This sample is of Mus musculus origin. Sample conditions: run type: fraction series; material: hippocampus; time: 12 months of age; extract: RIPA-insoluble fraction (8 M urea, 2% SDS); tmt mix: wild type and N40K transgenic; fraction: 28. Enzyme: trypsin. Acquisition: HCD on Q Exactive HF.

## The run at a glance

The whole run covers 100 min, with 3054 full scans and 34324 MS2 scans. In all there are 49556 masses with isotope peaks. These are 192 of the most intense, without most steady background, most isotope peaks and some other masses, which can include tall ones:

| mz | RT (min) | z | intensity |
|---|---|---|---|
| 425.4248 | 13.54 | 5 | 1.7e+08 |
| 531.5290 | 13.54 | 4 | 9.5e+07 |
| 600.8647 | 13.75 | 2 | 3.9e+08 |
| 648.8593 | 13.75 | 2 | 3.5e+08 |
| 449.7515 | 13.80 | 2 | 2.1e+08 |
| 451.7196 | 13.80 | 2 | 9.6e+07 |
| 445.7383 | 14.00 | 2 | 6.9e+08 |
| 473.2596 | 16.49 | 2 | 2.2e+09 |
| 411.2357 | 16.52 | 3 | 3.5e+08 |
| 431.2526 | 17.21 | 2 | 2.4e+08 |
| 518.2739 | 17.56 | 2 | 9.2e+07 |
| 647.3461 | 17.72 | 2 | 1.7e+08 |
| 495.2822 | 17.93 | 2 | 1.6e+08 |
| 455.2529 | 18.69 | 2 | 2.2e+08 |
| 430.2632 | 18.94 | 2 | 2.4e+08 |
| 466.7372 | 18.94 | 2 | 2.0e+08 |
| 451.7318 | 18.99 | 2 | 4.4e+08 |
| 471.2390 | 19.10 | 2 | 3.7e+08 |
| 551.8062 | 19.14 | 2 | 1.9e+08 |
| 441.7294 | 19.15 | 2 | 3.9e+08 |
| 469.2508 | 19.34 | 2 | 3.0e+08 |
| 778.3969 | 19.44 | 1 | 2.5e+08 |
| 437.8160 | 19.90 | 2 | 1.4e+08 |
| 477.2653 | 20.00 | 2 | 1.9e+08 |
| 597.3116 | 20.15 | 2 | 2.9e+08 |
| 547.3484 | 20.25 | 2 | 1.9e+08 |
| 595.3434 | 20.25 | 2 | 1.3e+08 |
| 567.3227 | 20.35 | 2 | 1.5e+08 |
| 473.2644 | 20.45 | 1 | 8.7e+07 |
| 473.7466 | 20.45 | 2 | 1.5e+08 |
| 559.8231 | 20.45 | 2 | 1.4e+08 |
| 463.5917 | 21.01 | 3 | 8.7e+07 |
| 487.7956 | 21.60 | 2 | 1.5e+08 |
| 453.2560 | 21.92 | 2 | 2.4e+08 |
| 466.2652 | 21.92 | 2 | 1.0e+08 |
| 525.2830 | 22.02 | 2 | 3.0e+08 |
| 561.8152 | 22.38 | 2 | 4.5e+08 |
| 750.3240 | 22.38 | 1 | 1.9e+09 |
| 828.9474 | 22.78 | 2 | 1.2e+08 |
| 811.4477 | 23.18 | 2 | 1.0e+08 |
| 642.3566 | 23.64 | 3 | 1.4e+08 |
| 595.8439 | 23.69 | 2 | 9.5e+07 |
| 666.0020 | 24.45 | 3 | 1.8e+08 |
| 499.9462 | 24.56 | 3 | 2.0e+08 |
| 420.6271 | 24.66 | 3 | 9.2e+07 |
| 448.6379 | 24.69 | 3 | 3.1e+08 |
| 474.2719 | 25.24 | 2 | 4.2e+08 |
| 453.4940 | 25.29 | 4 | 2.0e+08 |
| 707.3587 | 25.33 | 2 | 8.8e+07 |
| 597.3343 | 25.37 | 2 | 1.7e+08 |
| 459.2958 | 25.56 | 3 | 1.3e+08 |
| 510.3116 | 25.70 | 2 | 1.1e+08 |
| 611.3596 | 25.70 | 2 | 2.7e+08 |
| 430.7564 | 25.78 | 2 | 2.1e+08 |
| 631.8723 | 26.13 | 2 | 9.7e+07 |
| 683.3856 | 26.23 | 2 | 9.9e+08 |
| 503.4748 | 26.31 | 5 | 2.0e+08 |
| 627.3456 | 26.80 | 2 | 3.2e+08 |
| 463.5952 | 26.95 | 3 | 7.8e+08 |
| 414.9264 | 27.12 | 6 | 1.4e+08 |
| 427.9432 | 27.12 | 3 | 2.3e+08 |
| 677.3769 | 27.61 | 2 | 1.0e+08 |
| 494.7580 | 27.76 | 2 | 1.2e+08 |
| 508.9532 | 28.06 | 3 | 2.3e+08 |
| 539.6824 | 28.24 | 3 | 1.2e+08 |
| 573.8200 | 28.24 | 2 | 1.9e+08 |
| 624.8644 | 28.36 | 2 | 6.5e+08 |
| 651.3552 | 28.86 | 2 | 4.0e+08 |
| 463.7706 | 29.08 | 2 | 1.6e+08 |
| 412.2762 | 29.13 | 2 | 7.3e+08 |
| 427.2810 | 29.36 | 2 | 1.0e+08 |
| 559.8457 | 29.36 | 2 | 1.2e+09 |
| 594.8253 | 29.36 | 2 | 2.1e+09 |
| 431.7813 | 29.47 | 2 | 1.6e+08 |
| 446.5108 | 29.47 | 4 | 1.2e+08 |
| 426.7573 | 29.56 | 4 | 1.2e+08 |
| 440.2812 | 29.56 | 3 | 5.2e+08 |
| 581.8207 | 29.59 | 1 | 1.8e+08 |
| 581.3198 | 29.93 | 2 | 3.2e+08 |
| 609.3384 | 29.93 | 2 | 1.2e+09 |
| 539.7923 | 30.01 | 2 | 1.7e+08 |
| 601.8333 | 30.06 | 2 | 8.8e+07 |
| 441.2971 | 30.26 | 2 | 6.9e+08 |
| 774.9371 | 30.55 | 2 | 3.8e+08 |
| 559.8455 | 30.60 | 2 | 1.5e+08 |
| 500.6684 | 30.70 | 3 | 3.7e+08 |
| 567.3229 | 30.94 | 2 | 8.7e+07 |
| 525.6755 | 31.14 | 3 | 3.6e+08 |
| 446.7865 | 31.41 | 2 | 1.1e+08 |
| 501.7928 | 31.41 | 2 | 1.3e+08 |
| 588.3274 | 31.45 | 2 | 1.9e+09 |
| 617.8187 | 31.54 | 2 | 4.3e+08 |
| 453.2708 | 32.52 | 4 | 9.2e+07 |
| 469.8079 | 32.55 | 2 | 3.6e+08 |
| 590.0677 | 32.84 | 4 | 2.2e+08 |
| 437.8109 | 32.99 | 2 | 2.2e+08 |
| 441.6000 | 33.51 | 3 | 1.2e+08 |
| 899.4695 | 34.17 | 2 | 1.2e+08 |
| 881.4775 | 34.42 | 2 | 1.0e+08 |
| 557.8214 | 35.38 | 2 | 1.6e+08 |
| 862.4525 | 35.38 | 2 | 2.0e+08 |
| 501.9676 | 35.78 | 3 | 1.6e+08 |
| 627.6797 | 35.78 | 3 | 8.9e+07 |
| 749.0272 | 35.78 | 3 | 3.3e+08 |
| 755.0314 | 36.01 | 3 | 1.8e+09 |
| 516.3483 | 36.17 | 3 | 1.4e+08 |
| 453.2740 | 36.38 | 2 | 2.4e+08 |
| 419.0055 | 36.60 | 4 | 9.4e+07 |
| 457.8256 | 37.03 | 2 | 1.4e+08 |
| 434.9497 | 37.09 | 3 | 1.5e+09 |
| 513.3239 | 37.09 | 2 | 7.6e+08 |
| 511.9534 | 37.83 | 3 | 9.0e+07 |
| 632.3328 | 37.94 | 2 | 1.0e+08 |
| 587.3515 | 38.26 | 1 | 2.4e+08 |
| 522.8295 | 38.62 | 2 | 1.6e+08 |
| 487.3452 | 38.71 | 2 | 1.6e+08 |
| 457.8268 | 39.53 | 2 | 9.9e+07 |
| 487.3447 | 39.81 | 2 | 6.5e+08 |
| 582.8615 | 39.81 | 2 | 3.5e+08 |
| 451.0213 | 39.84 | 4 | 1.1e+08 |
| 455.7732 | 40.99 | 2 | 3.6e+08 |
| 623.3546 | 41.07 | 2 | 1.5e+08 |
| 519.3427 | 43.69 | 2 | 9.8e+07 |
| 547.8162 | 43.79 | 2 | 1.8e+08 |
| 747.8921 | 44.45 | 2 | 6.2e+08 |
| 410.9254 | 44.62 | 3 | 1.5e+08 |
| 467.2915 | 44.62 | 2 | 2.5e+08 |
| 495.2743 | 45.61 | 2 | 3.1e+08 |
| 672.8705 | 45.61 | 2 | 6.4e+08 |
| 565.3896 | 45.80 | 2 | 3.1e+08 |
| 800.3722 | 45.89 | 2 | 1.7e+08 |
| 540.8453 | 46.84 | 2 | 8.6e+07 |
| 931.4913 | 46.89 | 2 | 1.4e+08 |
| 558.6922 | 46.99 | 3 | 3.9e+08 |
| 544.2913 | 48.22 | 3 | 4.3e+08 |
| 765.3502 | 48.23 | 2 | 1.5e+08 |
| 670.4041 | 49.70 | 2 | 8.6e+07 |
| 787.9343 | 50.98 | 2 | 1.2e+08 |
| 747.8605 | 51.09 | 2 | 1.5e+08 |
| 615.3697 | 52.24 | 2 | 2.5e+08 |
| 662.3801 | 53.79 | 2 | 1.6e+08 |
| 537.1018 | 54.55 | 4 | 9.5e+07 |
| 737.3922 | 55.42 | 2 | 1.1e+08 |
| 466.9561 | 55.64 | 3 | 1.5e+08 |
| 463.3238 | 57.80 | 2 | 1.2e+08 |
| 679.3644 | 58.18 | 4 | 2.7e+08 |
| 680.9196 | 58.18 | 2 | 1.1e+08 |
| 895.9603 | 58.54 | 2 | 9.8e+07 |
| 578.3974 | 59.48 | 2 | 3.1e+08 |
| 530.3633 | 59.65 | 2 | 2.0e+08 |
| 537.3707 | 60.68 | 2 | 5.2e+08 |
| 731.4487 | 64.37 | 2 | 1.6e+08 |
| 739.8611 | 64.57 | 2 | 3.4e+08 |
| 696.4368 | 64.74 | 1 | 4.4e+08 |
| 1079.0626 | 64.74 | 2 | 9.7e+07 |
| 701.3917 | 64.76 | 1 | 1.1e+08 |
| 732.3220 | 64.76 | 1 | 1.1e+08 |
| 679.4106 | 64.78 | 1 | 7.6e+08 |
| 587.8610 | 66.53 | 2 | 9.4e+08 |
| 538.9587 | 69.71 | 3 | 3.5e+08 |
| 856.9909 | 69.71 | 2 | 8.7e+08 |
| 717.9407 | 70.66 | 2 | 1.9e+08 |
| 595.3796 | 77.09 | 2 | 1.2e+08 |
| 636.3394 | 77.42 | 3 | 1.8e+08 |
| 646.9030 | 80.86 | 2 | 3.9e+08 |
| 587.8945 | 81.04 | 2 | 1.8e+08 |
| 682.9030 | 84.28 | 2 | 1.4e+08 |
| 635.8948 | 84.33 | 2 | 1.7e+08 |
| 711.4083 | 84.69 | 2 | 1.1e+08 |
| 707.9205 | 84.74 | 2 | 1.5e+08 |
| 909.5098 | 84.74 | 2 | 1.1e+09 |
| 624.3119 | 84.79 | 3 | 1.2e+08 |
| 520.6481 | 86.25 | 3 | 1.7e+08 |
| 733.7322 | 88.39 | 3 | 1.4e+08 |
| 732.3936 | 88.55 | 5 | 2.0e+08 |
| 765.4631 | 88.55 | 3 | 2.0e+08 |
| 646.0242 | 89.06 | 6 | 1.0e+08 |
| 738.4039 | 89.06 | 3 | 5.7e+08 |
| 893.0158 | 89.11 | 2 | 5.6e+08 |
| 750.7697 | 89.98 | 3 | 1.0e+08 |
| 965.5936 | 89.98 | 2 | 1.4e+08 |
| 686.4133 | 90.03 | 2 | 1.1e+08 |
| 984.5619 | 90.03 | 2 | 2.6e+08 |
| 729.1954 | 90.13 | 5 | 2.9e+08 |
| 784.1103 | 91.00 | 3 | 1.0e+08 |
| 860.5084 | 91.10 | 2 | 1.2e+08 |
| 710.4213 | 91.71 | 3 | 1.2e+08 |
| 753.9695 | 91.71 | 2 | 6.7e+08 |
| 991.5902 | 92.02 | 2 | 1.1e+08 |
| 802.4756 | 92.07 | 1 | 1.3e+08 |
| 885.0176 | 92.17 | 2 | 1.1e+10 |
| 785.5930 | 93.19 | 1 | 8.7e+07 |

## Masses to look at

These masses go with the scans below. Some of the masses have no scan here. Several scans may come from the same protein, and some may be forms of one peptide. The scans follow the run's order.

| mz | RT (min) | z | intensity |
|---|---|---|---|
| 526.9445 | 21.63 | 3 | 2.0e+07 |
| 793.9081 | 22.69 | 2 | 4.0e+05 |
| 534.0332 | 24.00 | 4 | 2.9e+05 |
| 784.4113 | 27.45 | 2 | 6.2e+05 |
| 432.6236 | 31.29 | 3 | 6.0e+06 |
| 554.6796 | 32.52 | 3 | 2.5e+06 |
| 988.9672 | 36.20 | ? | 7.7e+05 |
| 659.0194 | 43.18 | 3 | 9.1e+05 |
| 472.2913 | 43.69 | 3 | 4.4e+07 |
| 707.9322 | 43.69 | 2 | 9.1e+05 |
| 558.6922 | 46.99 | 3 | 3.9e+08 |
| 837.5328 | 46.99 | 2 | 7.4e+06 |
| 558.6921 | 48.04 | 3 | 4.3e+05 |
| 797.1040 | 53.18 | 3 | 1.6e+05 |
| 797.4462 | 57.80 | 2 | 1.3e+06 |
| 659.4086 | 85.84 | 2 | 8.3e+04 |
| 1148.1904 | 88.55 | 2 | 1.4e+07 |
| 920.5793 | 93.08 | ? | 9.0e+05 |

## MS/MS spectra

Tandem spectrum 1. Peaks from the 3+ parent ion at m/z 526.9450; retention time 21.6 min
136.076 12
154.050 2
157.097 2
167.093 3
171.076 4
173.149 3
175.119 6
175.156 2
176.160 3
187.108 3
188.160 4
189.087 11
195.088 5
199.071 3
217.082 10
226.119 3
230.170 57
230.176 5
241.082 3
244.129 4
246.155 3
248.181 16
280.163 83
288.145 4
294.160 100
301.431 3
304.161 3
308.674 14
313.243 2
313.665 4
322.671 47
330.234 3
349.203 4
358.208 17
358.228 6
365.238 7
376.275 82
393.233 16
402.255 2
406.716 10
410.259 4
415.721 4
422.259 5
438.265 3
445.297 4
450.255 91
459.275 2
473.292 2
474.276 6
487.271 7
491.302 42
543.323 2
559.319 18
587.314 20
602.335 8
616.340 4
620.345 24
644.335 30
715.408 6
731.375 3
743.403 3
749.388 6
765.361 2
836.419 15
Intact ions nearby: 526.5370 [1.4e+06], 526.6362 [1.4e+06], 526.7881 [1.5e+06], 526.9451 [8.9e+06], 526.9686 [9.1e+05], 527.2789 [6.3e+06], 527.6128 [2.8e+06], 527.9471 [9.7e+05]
Interpretation: (tmt)-YGHGVSEEDK(tmt) 0.99
From: Contactin-1 (Cntn1, P12960)
Matched peaks:
376.28  y1
491.30  y2
246.16  y2++
620.35  y3
749.39  y4
836.42  y5
393.23  b1
450.26  b2
587.31  b3
294.16  b3++
644.34  b4
322.67  b4++
743.40  b5
415.72  b6++
473.29  y2-H2O
474.28  y2-NH3
602.34  y3-H2O
731.38  y4-H2O
313.67  b4-H2O++
406.72  b6-H2O++
365.24  a1
422.26  a2
559.32  a3
616.34  a4
715.41  a5
157.10  int. GV
167.09  int. GH-CO
187.11  int. VS
189.09  int. SE-CO
195.09  int. GH
199.07  int. SE-H2O
217.08  int. SE
226.12  int. GVS-H2O
244.13  int. GVS
136.08  imm Y
230.17  tag ion

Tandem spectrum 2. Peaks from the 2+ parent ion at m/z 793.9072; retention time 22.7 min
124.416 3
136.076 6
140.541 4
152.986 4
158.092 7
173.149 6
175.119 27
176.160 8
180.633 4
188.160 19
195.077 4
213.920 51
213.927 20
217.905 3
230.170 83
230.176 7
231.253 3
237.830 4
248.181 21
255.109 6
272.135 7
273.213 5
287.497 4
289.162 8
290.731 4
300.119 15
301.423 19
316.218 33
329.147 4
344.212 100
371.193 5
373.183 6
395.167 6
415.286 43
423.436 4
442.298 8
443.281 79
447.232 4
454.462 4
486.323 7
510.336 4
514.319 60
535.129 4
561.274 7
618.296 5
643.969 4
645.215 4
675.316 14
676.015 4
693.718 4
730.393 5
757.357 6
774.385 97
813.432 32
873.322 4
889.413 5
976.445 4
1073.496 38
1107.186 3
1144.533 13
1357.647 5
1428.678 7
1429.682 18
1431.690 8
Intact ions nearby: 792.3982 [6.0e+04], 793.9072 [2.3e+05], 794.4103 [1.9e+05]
Interpretation: (tmt)-NVAPSDVGGGGGTNR 0.99
From: Contactin-1 (Cntn1, P12960)
Matched peaks:
175.12  y1
289.16  y2
447.23  y4
561.27  y6
618.30  y7
675.32  y8
774.39  y9
889.41  y10
976.45  y11
1073.50  y12
1144.53  y13
344.21  b1
443.28  b2
514.32  b3
813.43  b6
158.09  y1-NH3
272.14  y2-NH3
373.18  y3-NH3
757.36  y9-NH3
316.22  a1
415.29  a2
486.32  a3
300.12  int. PSD
329.15  int. DVGG
230.17  tag ion

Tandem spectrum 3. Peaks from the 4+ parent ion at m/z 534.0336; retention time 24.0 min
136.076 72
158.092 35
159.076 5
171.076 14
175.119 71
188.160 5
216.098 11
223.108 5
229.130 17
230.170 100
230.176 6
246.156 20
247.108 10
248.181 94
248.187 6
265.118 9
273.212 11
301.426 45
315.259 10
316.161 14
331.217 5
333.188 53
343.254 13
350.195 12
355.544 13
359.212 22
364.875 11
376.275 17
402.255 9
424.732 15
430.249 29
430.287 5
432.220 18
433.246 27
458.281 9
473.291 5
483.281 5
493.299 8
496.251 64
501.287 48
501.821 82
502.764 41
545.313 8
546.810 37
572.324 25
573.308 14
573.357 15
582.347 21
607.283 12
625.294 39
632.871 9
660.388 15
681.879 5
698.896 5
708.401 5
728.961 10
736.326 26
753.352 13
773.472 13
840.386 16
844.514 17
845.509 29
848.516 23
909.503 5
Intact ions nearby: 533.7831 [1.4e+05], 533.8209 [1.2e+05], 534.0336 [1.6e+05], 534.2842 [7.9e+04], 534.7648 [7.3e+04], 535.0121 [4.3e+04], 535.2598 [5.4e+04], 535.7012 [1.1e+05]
Interpretation: (tmt)-EAAAHRVQVTSQEYSAR as its M+1 isotope 0.99
From: Contactin-1 (Cntn1, P12960)
Matched peaks:
175.12  y1
246.16  y2
333.19  y3
496.25  y4
625.29  y5
753.35  y6
840.39  y7
359.21  b1
430.25  b2
501.29  b3
572.32  b4
433.25  b6++
546.81  b8++
364.88  b8+++
158.09  y1-NH3
229.13  y2-NH3
316.16  y3-NH3
607.28  y5-H2O
736.33  y6-NH3
483.28  b3-H2O
424.73  b6-NH3++
331.22  a1
402.26  a2
473.29  a3
159.08  int. SA
216.10  int. SQ
136.08  imm Y
230.17  tag ion

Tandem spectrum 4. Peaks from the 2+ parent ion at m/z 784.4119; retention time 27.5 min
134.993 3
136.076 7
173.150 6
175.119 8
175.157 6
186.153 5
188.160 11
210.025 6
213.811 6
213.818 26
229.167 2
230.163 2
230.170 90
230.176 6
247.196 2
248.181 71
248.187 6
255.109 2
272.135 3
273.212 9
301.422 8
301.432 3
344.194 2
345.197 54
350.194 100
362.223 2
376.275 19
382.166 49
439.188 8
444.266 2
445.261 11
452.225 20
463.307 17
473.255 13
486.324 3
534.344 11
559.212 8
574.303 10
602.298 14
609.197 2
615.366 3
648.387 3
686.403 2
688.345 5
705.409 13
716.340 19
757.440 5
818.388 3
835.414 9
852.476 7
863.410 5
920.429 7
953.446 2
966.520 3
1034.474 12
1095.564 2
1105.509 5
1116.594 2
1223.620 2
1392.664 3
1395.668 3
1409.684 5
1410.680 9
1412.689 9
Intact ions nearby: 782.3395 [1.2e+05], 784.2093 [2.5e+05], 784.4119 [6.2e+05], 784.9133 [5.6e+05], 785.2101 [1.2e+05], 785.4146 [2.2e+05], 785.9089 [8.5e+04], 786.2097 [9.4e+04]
Interpretation: (tmt)-DQENFGNASK(tmt) 0.99
From: Intersectin-2 (Itsn2, Q9Z0R6)
Matched peaks:
376.28  y1
463.31  y2
534.34  y3
648.39  y4
705.41  y5
852.48  y6
966.52  y7
1095.56  y8
1223.62  y9
345.20  b1
473.26  b2
602.30  b3
716.34  b4
863.41  b5
920.43  b6
1034.47  b7
1105.51  b8
445.26  a2
574.30  a3
688.35  a4
835.41  a5
230.17  tag ion

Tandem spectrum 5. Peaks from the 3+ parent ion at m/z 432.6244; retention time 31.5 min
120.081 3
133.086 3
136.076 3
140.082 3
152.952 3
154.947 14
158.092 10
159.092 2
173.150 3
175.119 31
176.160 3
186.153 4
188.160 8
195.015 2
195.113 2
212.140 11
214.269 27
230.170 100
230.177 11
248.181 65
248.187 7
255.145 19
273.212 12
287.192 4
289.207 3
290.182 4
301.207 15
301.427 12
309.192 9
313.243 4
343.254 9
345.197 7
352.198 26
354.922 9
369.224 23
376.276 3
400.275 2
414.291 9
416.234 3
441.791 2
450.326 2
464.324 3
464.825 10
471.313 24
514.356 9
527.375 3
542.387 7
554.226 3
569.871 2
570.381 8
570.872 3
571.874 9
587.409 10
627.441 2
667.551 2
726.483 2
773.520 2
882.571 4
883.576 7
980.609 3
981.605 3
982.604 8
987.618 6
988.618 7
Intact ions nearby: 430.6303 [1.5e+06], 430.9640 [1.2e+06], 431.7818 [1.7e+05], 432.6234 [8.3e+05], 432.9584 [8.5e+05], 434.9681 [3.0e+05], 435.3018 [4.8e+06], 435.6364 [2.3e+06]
Interpretation: (tmt)-AIGVK(tmt)PPR 0.99
From: Transitional endoplasmic reticulum ATPase (Vcp, Q01853)
Matched peaks:
175.12  y1
369.22  y3
726.48  y4
882.57  y6
441.79  y6++
301.21  b1
414.29  b2
471.31  b3
570.38  b4
464.32  b5++
158.09  y1-NH3
255.15  y2-NH3
352.20  y3-NH3
273.21  a1
542.39  a4
514.36  int. GVK(tmt)
627.44  int. IGVK(tmt)
230.17  tag ion

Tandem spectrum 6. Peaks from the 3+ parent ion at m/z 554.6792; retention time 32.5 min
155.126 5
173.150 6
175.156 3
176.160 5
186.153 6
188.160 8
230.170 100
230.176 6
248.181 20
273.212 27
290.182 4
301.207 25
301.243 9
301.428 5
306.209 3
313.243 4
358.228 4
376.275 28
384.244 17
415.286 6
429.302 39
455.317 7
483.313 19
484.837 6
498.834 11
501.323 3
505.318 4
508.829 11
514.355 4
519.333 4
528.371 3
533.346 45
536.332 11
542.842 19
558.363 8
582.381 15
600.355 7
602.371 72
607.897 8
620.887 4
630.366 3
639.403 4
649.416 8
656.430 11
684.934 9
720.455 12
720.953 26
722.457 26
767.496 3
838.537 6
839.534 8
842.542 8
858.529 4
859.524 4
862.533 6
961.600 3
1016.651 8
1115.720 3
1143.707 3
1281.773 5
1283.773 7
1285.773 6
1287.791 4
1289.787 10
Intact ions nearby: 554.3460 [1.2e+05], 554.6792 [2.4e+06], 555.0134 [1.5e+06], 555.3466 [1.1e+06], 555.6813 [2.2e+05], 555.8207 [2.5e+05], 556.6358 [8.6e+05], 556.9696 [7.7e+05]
Interpretation: (tmt)-AM(ox)VVGK(tmt)PEK(tmt) 0.99
From: Haloacid dehalogenase-like hydrolase domain-containing protein 2 (Hdhd2, Q3UGR5)
Matched peaks:
376.28  y1
505.32  y2
602.37  y3
1016.65  y5
508.83  y5++
1115.72  y6
558.36  y6++
607.90  y7++
301.21  b1
384.24  b2-CH4SO
483.31  b3-CH4SO
582.38  b4-CH4SO
639.40  b5-CH4SO
273.21  a1
533.35  prec-CH4SO+++
514.36  int. VGK(tmt)
230.17  tag ion

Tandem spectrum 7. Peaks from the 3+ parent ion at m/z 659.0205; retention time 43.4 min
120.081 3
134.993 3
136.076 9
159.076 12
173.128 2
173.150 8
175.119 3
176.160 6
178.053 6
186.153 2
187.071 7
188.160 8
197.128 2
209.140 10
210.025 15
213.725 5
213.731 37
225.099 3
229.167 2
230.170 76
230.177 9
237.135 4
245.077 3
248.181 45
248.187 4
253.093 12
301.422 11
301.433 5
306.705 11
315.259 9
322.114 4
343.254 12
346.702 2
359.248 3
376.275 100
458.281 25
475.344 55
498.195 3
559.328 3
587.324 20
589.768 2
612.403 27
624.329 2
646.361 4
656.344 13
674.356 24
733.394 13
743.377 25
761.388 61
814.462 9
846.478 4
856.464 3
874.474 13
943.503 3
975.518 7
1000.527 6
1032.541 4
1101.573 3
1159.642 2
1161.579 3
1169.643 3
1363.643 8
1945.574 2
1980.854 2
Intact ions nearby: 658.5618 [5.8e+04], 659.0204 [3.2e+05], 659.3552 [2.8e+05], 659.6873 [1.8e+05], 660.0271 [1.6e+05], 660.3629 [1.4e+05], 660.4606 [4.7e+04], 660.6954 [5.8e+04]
Interpretation: (tmt)-IDESSLTGESDHVK(tmt) 0.99
From: Plasma membrane calcium-transporting ATPase 1 (Atp2b1, G5E829) (or a close relative)
Matched peaks:
376.28  y1
475.34  y2
612.40  y3
306.71  y3++
814.46  y5
943.50  y6
1000.53  y7
1101.57  y8
343.25  b1
458.28  b2
587.32  b3
674.36  b4
761.39  b5
874.47  b6
975.52  b7
1032.54  b8
1161.58  b9
1363.64  b11
359.25  y1-NH3
656.34  b4-H2O
743.38  b5-H2O
856.46  b6-H2O
315.26  a1
559.33  a3
646.36  a4
733.39  a5
846.48  a6
159.08  int. TG
187.07  int. GE
209.14  int. HV-CO
225.10  int. DH-CO
237.14  int. HV
245.08  int. DE
253.09  int. DH
230.17  tag ion

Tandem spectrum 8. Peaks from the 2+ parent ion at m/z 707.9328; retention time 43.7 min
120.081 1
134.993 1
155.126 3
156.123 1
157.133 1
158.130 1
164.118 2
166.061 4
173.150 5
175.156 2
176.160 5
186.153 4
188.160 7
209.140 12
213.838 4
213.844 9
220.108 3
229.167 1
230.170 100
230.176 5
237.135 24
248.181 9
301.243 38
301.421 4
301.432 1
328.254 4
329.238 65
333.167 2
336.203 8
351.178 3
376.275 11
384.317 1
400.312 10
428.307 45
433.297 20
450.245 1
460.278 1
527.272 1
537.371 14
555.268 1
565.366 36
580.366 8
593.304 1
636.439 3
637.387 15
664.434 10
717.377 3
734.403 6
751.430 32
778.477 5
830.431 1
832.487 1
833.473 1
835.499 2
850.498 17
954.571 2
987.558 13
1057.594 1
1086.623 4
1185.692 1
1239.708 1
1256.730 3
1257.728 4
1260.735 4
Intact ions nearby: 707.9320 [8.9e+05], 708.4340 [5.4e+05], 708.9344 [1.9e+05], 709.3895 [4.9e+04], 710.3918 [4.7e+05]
Interpretation: (tmt)-VVHVNGFGK(tmt) 0.99
From: Dihydrolipoyl dehydrogenase, mitochondrial (Dld, O08749)
Matched peaks:
376.28  y1
433.30  y2
580.37  y3
637.39  y4
751.43  y5
850.50  y6
987.56  y7
1086.62  y8
329.24  b1
428.31  b2
565.37  b3
664.43  b4
778.48  b5
835.50  b6
734.40  y5-NH3
833.47  y6-NH3
301.24  a1
400.31  a2
537.37  a3
636.44  a4
209.14  int. VH-CO
237.14  int. VH
336.20  int. VHV
351.18  int. HVN
450.25  int. VHVN
120.08  imm F
230.17  tag ion

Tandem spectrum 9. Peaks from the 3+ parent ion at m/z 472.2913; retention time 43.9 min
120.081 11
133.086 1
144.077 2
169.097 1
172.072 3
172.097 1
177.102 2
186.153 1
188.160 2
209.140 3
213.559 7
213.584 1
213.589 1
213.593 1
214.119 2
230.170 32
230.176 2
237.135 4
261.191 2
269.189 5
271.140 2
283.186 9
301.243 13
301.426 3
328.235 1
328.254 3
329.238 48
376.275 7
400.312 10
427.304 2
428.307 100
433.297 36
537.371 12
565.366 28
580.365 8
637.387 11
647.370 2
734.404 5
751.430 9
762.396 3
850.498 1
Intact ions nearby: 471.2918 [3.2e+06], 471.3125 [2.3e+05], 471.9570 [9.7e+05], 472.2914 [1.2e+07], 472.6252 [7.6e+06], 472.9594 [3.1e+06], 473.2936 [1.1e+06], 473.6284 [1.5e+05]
The same neutral mass as scan 8, at another charge and at about the same time. Shared peaks include that scan's b2, b3, y1, y2, y3, y4, y5 and y6.
Interpretation: (tmt)-VVHVNGFGK(tmt) 0.99
From: Dihydrolipoyl dehydrogenase, mitochondrial (Dld, O08749)
Matched peaks:
376.28  y1
433.30  y2
580.37  y3
637.39  y4
751.43  y5
850.50  y6
329.24  b1
428.31  b2
565.37  b3
283.19  b3++
734.40  y5-NH3
301.24  a1
400.31  a2
537.37  a3
144.08  int. NG-CO
172.07  int. NG
209.14  int. VH-CO
214.12  int. VN
237.14  int. VH
271.14  int. VNG
120.08  imm F
230.17  tag ion

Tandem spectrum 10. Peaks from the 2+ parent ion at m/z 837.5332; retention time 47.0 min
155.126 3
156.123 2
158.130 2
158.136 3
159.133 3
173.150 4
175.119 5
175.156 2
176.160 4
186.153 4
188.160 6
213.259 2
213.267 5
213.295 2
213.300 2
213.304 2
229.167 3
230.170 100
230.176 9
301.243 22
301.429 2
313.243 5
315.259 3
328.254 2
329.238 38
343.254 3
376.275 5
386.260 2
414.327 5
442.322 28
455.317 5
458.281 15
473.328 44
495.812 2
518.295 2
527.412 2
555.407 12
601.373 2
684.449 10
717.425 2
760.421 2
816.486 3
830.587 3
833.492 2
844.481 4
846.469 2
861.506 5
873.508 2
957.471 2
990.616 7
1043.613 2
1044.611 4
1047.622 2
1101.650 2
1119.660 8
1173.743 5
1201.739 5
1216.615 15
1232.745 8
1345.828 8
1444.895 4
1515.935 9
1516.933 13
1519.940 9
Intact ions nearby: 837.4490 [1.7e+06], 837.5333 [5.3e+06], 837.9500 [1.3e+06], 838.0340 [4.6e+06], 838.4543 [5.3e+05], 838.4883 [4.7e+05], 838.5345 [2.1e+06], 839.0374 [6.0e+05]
Interpretation: (tmt)-VIIEC(cam)K(tmt)PK(tmt) 0.99
From: Contactin-1 (Cntn1, P12960)
Matched peaks:
376.28  y1
473.33  y2
830.59  y3
990.62  y4
495.81  y4++
1119.66  y5
1232.75  y6
1345.83  y7
329.24  b1
442.32  b2
555.41  b3
684.45  b4
844.48  b5
1201.74  b6
601.37  b6++
455.32  y2-H2O
1101.65  y5-H2O
301.24  a1
414.33  a2
527.41  a3
816.49  a5
1173.74  a6
518.30  int. C(cam)K(tmt)
760.42  int. IEC(cam)K(tmt)
230.17  tag ion
Likely also present: (tmt)-LDPGSEETQTLVR, 2+, precursor 837.45. Ions: y1 175.12, b2 458.28, y6 717.43, y7 846.47, b7 957.47, y11 1216.62

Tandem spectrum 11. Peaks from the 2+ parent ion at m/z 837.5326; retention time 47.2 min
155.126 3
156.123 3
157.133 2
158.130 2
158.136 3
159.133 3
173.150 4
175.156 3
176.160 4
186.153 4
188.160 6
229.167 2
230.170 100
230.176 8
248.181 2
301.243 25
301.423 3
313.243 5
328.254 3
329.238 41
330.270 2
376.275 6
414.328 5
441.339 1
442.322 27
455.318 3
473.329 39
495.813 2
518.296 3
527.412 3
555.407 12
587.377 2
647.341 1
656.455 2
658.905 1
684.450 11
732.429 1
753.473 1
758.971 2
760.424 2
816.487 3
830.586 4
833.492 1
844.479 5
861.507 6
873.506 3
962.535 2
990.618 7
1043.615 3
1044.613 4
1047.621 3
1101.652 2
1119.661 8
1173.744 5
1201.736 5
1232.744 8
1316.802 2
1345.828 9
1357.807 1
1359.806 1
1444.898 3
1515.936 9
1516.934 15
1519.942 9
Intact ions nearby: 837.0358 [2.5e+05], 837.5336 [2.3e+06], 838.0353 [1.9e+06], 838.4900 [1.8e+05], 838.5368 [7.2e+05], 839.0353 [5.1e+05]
The same precursor as scan 10 and at about the same time. Shared peaks include that scan's y1, y2, y3, y4, y4++, y5, y6 and y7.
Interpretation: (tmt)-VIIEC(cam)K(tmt)PK(tmt) 0.99
From: Contactin-1 (Cntn1, P12960)
Matched peaks:
376.28  y1
473.33  y2
830.59  y3
990.62  y4
495.81  y4++
1119.66  y5
1232.74  y6
1345.83  y7
329.24  b1
442.32  b2
555.41  b3
684.45  b4
844.48  b5
1201.74  b6
455.32  y2-H2O
1101.65  y5-H2O
301.24  a1
414.33  a2
527.41  a3
656.46  a4
816.49  a5
1173.74  a6
518.30  int. C(cam)K(tmt)
647.34  int. EC(cam)K(tmt)
760.42  int. IEC(cam)K(tmt)
230.17  tag ion

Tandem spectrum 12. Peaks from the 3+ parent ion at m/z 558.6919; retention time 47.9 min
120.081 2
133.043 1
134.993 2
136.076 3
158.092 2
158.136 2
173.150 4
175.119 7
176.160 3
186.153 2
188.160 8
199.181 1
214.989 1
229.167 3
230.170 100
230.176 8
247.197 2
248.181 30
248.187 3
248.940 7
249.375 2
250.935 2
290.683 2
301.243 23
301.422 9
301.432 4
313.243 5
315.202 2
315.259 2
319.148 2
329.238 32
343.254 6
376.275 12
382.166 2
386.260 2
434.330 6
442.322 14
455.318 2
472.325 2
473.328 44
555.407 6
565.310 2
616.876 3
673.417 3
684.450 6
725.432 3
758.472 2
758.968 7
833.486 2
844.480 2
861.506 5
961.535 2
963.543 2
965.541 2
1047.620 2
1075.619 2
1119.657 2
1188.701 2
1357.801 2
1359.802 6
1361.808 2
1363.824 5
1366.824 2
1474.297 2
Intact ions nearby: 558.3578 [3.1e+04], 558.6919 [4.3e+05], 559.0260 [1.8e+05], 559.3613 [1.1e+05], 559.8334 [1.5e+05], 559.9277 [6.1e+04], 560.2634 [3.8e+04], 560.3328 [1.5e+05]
The same neutral mass as scan 10, at another charge. Recurring here: that scan's b1, b2, b3, b4, b5, y1, y2 and y5.
Interpretation: (tmt)-VIIEC(cam)K(tmt)PK(tmt) 0.99
From: Contactin-1 (Cntn1, P12960)
Matched peaks:
376.28  y1
473.33  y2
1119.66  y5
616.88  y6++
673.42  y7++
329.24  b1
442.32  b2
555.41  b3
684.45  b4
844.48  b5
455.32  y2-H2O
301.24  a1
133.04  imm C(cam)
230.17  tag ion

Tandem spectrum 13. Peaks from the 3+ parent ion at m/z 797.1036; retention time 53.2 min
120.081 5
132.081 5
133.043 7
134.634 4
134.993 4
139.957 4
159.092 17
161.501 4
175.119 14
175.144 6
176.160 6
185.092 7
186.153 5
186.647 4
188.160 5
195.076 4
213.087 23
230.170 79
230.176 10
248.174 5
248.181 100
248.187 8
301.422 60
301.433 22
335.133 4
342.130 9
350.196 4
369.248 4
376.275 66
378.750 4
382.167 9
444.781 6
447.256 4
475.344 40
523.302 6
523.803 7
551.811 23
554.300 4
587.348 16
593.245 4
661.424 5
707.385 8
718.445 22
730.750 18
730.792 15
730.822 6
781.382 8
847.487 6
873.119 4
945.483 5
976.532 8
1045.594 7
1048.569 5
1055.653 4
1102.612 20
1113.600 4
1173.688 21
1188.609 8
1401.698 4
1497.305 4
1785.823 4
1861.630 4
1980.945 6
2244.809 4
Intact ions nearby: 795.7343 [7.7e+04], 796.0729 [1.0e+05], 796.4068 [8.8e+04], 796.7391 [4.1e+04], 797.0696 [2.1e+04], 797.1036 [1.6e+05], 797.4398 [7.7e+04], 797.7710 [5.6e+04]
Interpretation: (tmt)-AK(tmt)EEEGVPDEEGWVK(tmt) 0.99
From: Ribosomal RNA-processing protein 7 homolog A (Rrp7a, Q9D1C9)
Matched peaks:
376.28  y1
475.34  y2
661.42  y3
718.45  y4
847.49  y5
976.53  y6
1188.61  y8
1045.59  b5
523.30  b5++
1102.61  b6
551.81  b6++
707.39  b9++
342.13  int. PDE
159.09  imm W
230.17  tag ion
523.80  b5++ iso1

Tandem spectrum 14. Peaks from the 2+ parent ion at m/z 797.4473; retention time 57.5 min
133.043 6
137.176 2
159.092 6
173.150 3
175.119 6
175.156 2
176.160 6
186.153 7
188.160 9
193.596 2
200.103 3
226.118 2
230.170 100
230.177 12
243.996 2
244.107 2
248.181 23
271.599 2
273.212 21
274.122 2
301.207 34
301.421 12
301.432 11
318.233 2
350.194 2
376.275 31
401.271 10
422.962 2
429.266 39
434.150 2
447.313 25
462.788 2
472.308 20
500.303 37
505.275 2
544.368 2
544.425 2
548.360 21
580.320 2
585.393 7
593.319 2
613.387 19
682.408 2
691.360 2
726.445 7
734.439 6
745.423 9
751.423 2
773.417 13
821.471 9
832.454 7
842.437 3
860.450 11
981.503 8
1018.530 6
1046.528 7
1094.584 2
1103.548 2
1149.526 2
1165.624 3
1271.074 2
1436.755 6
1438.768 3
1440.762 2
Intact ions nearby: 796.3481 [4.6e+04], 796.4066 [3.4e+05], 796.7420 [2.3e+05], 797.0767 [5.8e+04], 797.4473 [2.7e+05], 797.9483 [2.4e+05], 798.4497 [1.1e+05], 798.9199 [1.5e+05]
Interpretation: (tmt)-AQALC(cam)SWTAK(tmt) 0.99
From: Intersectin-2 (Itsn2, Q9Z0R6)
Matched peaks:
376.28  y1
447.31  y2
548.36  y3
734.44  y4
821.47  y5
981.50  y6
1094.58  y7
1165.62  y8
301.21  b1
429.27  b2
500.30  b3
613.39  b4
773.42  b5
860.45  b6
1046.53  b7
842.44  b6-H2O
273.21  a1
401.27  a2
472.31  a3
585.39  a4
745.42  a5
832.45  a6
1018.53  a7
200.10  int. QA
274.12  int. LC(cam)
434.15  int. C(cam)SW
133.04  imm C(cam)
159.09  imm W
230.17  tag ion

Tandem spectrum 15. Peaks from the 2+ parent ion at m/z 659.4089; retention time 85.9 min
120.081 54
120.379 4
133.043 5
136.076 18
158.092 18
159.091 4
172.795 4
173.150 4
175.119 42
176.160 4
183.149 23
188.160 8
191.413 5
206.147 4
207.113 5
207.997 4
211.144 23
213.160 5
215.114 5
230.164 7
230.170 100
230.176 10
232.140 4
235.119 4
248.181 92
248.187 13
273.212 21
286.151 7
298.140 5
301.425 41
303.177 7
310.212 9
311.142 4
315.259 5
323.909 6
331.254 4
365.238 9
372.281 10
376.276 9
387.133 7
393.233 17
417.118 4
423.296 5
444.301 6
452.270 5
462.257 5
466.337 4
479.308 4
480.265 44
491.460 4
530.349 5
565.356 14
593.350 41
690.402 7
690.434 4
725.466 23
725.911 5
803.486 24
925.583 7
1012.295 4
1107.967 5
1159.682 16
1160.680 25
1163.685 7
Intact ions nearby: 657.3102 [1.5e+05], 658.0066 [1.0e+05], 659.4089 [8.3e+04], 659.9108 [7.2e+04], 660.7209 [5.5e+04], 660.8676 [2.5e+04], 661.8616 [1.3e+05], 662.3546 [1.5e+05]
Interpretation: (tmt)-YSIPIVLAGR 0.99
From: ATP-dependent RNA helicase DDX4 (Ddx4, Q61496)
Matched peaks:
175.12  y1
232.14  y2
303.18  y3
725.47  y7
925.58  y9
393.23  b1
480.27  b2
593.35  b3
690.40  b4
803.49  b5
158.09  y1-NH3
215.11  y2-NH3
286.15  y3-NH3
462.26  b2-H2O
365.24  a1
452.27  a2
565.36  a3
310.21  int. PIV
423.30  int. IPIV
136.08  imm Y
230.17  tag ion

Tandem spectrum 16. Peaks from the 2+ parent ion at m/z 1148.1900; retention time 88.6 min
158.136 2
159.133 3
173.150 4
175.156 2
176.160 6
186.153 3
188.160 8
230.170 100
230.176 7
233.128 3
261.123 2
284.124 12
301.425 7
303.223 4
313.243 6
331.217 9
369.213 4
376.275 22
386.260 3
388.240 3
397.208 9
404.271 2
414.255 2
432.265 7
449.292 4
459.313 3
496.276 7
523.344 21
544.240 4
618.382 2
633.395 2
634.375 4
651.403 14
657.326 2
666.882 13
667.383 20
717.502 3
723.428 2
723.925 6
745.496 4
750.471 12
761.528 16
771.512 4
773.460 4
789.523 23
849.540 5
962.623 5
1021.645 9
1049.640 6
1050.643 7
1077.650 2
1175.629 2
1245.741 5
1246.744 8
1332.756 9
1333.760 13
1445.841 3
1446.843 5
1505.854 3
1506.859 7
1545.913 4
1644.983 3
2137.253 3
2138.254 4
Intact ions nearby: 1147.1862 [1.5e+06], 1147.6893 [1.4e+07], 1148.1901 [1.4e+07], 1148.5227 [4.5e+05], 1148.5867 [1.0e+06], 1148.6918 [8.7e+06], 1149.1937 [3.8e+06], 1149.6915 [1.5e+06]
Interpretation: (tmt)-TTK(tmt)PYPADIVVQFK(tmt) as its M+1 isotope 0.99
From: Contactin-1 (Cntn1, P12960)
Matched peaks:
376.28  y1
523.34  y2
651.40  y3
750.47  y4
849.54  y5
962.62  y6
1077.65  y7
1245.74  y9
1505.85  y11
331.22  b1
432.27  b2
789.52  b3
1049.64  b5
1332.76  b8
666.88  b8++
1445.84  b9
723.43  b9++
633.40  y3-H2O
634.38  y3-NH3
414.26  b2-H2O
771.51  b3-H2O
303.22  a1
404.27  a2
761.53  a3
1021.65  a5
284.12  int. PAD
397.21  int. PADI
496.28  int. PADIV
544.24  int. PYPAD
618.38  int. K(tmt)PY
657.33  int. PYPADI
230.17  tag ion
667.38  b8++ iso1
723.93  b9++ iso1
1050.64  b5 iso1
1246.74  y9 iso1
1333.76  b8 iso1
1446.84  b9 iso1
1506.86  y11 iso1

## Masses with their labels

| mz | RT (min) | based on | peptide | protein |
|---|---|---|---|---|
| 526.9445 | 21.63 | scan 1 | (tmt)-YGHGVSEEDK(tmt) | Cntn1 |
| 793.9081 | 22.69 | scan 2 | (tmt)-NVAPSDVGGGGGTNR | Cntn1 |
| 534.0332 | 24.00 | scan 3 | (tmt)-EAAAHRVQVTSQEYSAR as its M+1 isotope | Cntn1 |
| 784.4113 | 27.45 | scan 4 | (tmt)-DQENFGNASK(tmt) | Itsn2 |
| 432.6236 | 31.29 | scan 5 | (tmt)-AIGVK(tmt)PPR | Vcp |
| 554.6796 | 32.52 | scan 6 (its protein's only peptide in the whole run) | (tmt)-AM(ox)VVGK(tmt)PEK(tmt) | Hdhd2 (rests on one peptide) |
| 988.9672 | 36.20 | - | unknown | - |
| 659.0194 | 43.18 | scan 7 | (tmt)-IDESSLTGESDHVK(tmt) | Atp2b1 (or a close relative) |
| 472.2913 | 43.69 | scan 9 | (tmt)-VVHVNGFGK(tmt) | Dld |
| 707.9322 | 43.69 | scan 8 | (tmt)-VVHVNGFGK(tmt) | Dld |
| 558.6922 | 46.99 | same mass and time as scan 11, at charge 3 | (tmt)-VIIEC(cam)K(tmt)PK(tmt) | Cntn1 |
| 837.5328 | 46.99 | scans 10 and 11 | (tmt)-VIIEC(cam)K(tmt)PK(tmt) | Cntn1 |
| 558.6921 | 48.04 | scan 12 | (tmt)-VIIEC(cam)K(tmt)PK(tmt) | Cntn1 |
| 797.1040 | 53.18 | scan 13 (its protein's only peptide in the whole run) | (tmt)-AK(tmt)EEEGVPDEEGWVK(tmt) | Rrp7a (rests on one peptide) |
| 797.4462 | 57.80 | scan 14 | (tmt)-AQALC(cam)SWTAK(tmt) | Itsn2 |
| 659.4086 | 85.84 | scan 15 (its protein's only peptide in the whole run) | (tmt)-YSIPIVLAGR | Ddx4 (rests on one peptide) |
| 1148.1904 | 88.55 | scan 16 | (tmt)-TTK(tmt)PYPADIVVQFK(tmt) as its M+1 isotope | Cntn1 |
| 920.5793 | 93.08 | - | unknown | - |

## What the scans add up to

- Scans 1, 2, 3, 10, 11, 12 and 16: 5 peptides of Contactin-1 (Cntn1, P12960). These scans cover residues 28-37, 236-249, 432-439, 709-723 and 853-869 of its 1020 residues.
- Scans 4 and 14: 2 peptides of Intersectin-2 (Itsn2, Q9Z0R6). These scans cover residues 857-866 and 999-1008 of its 1659 residues.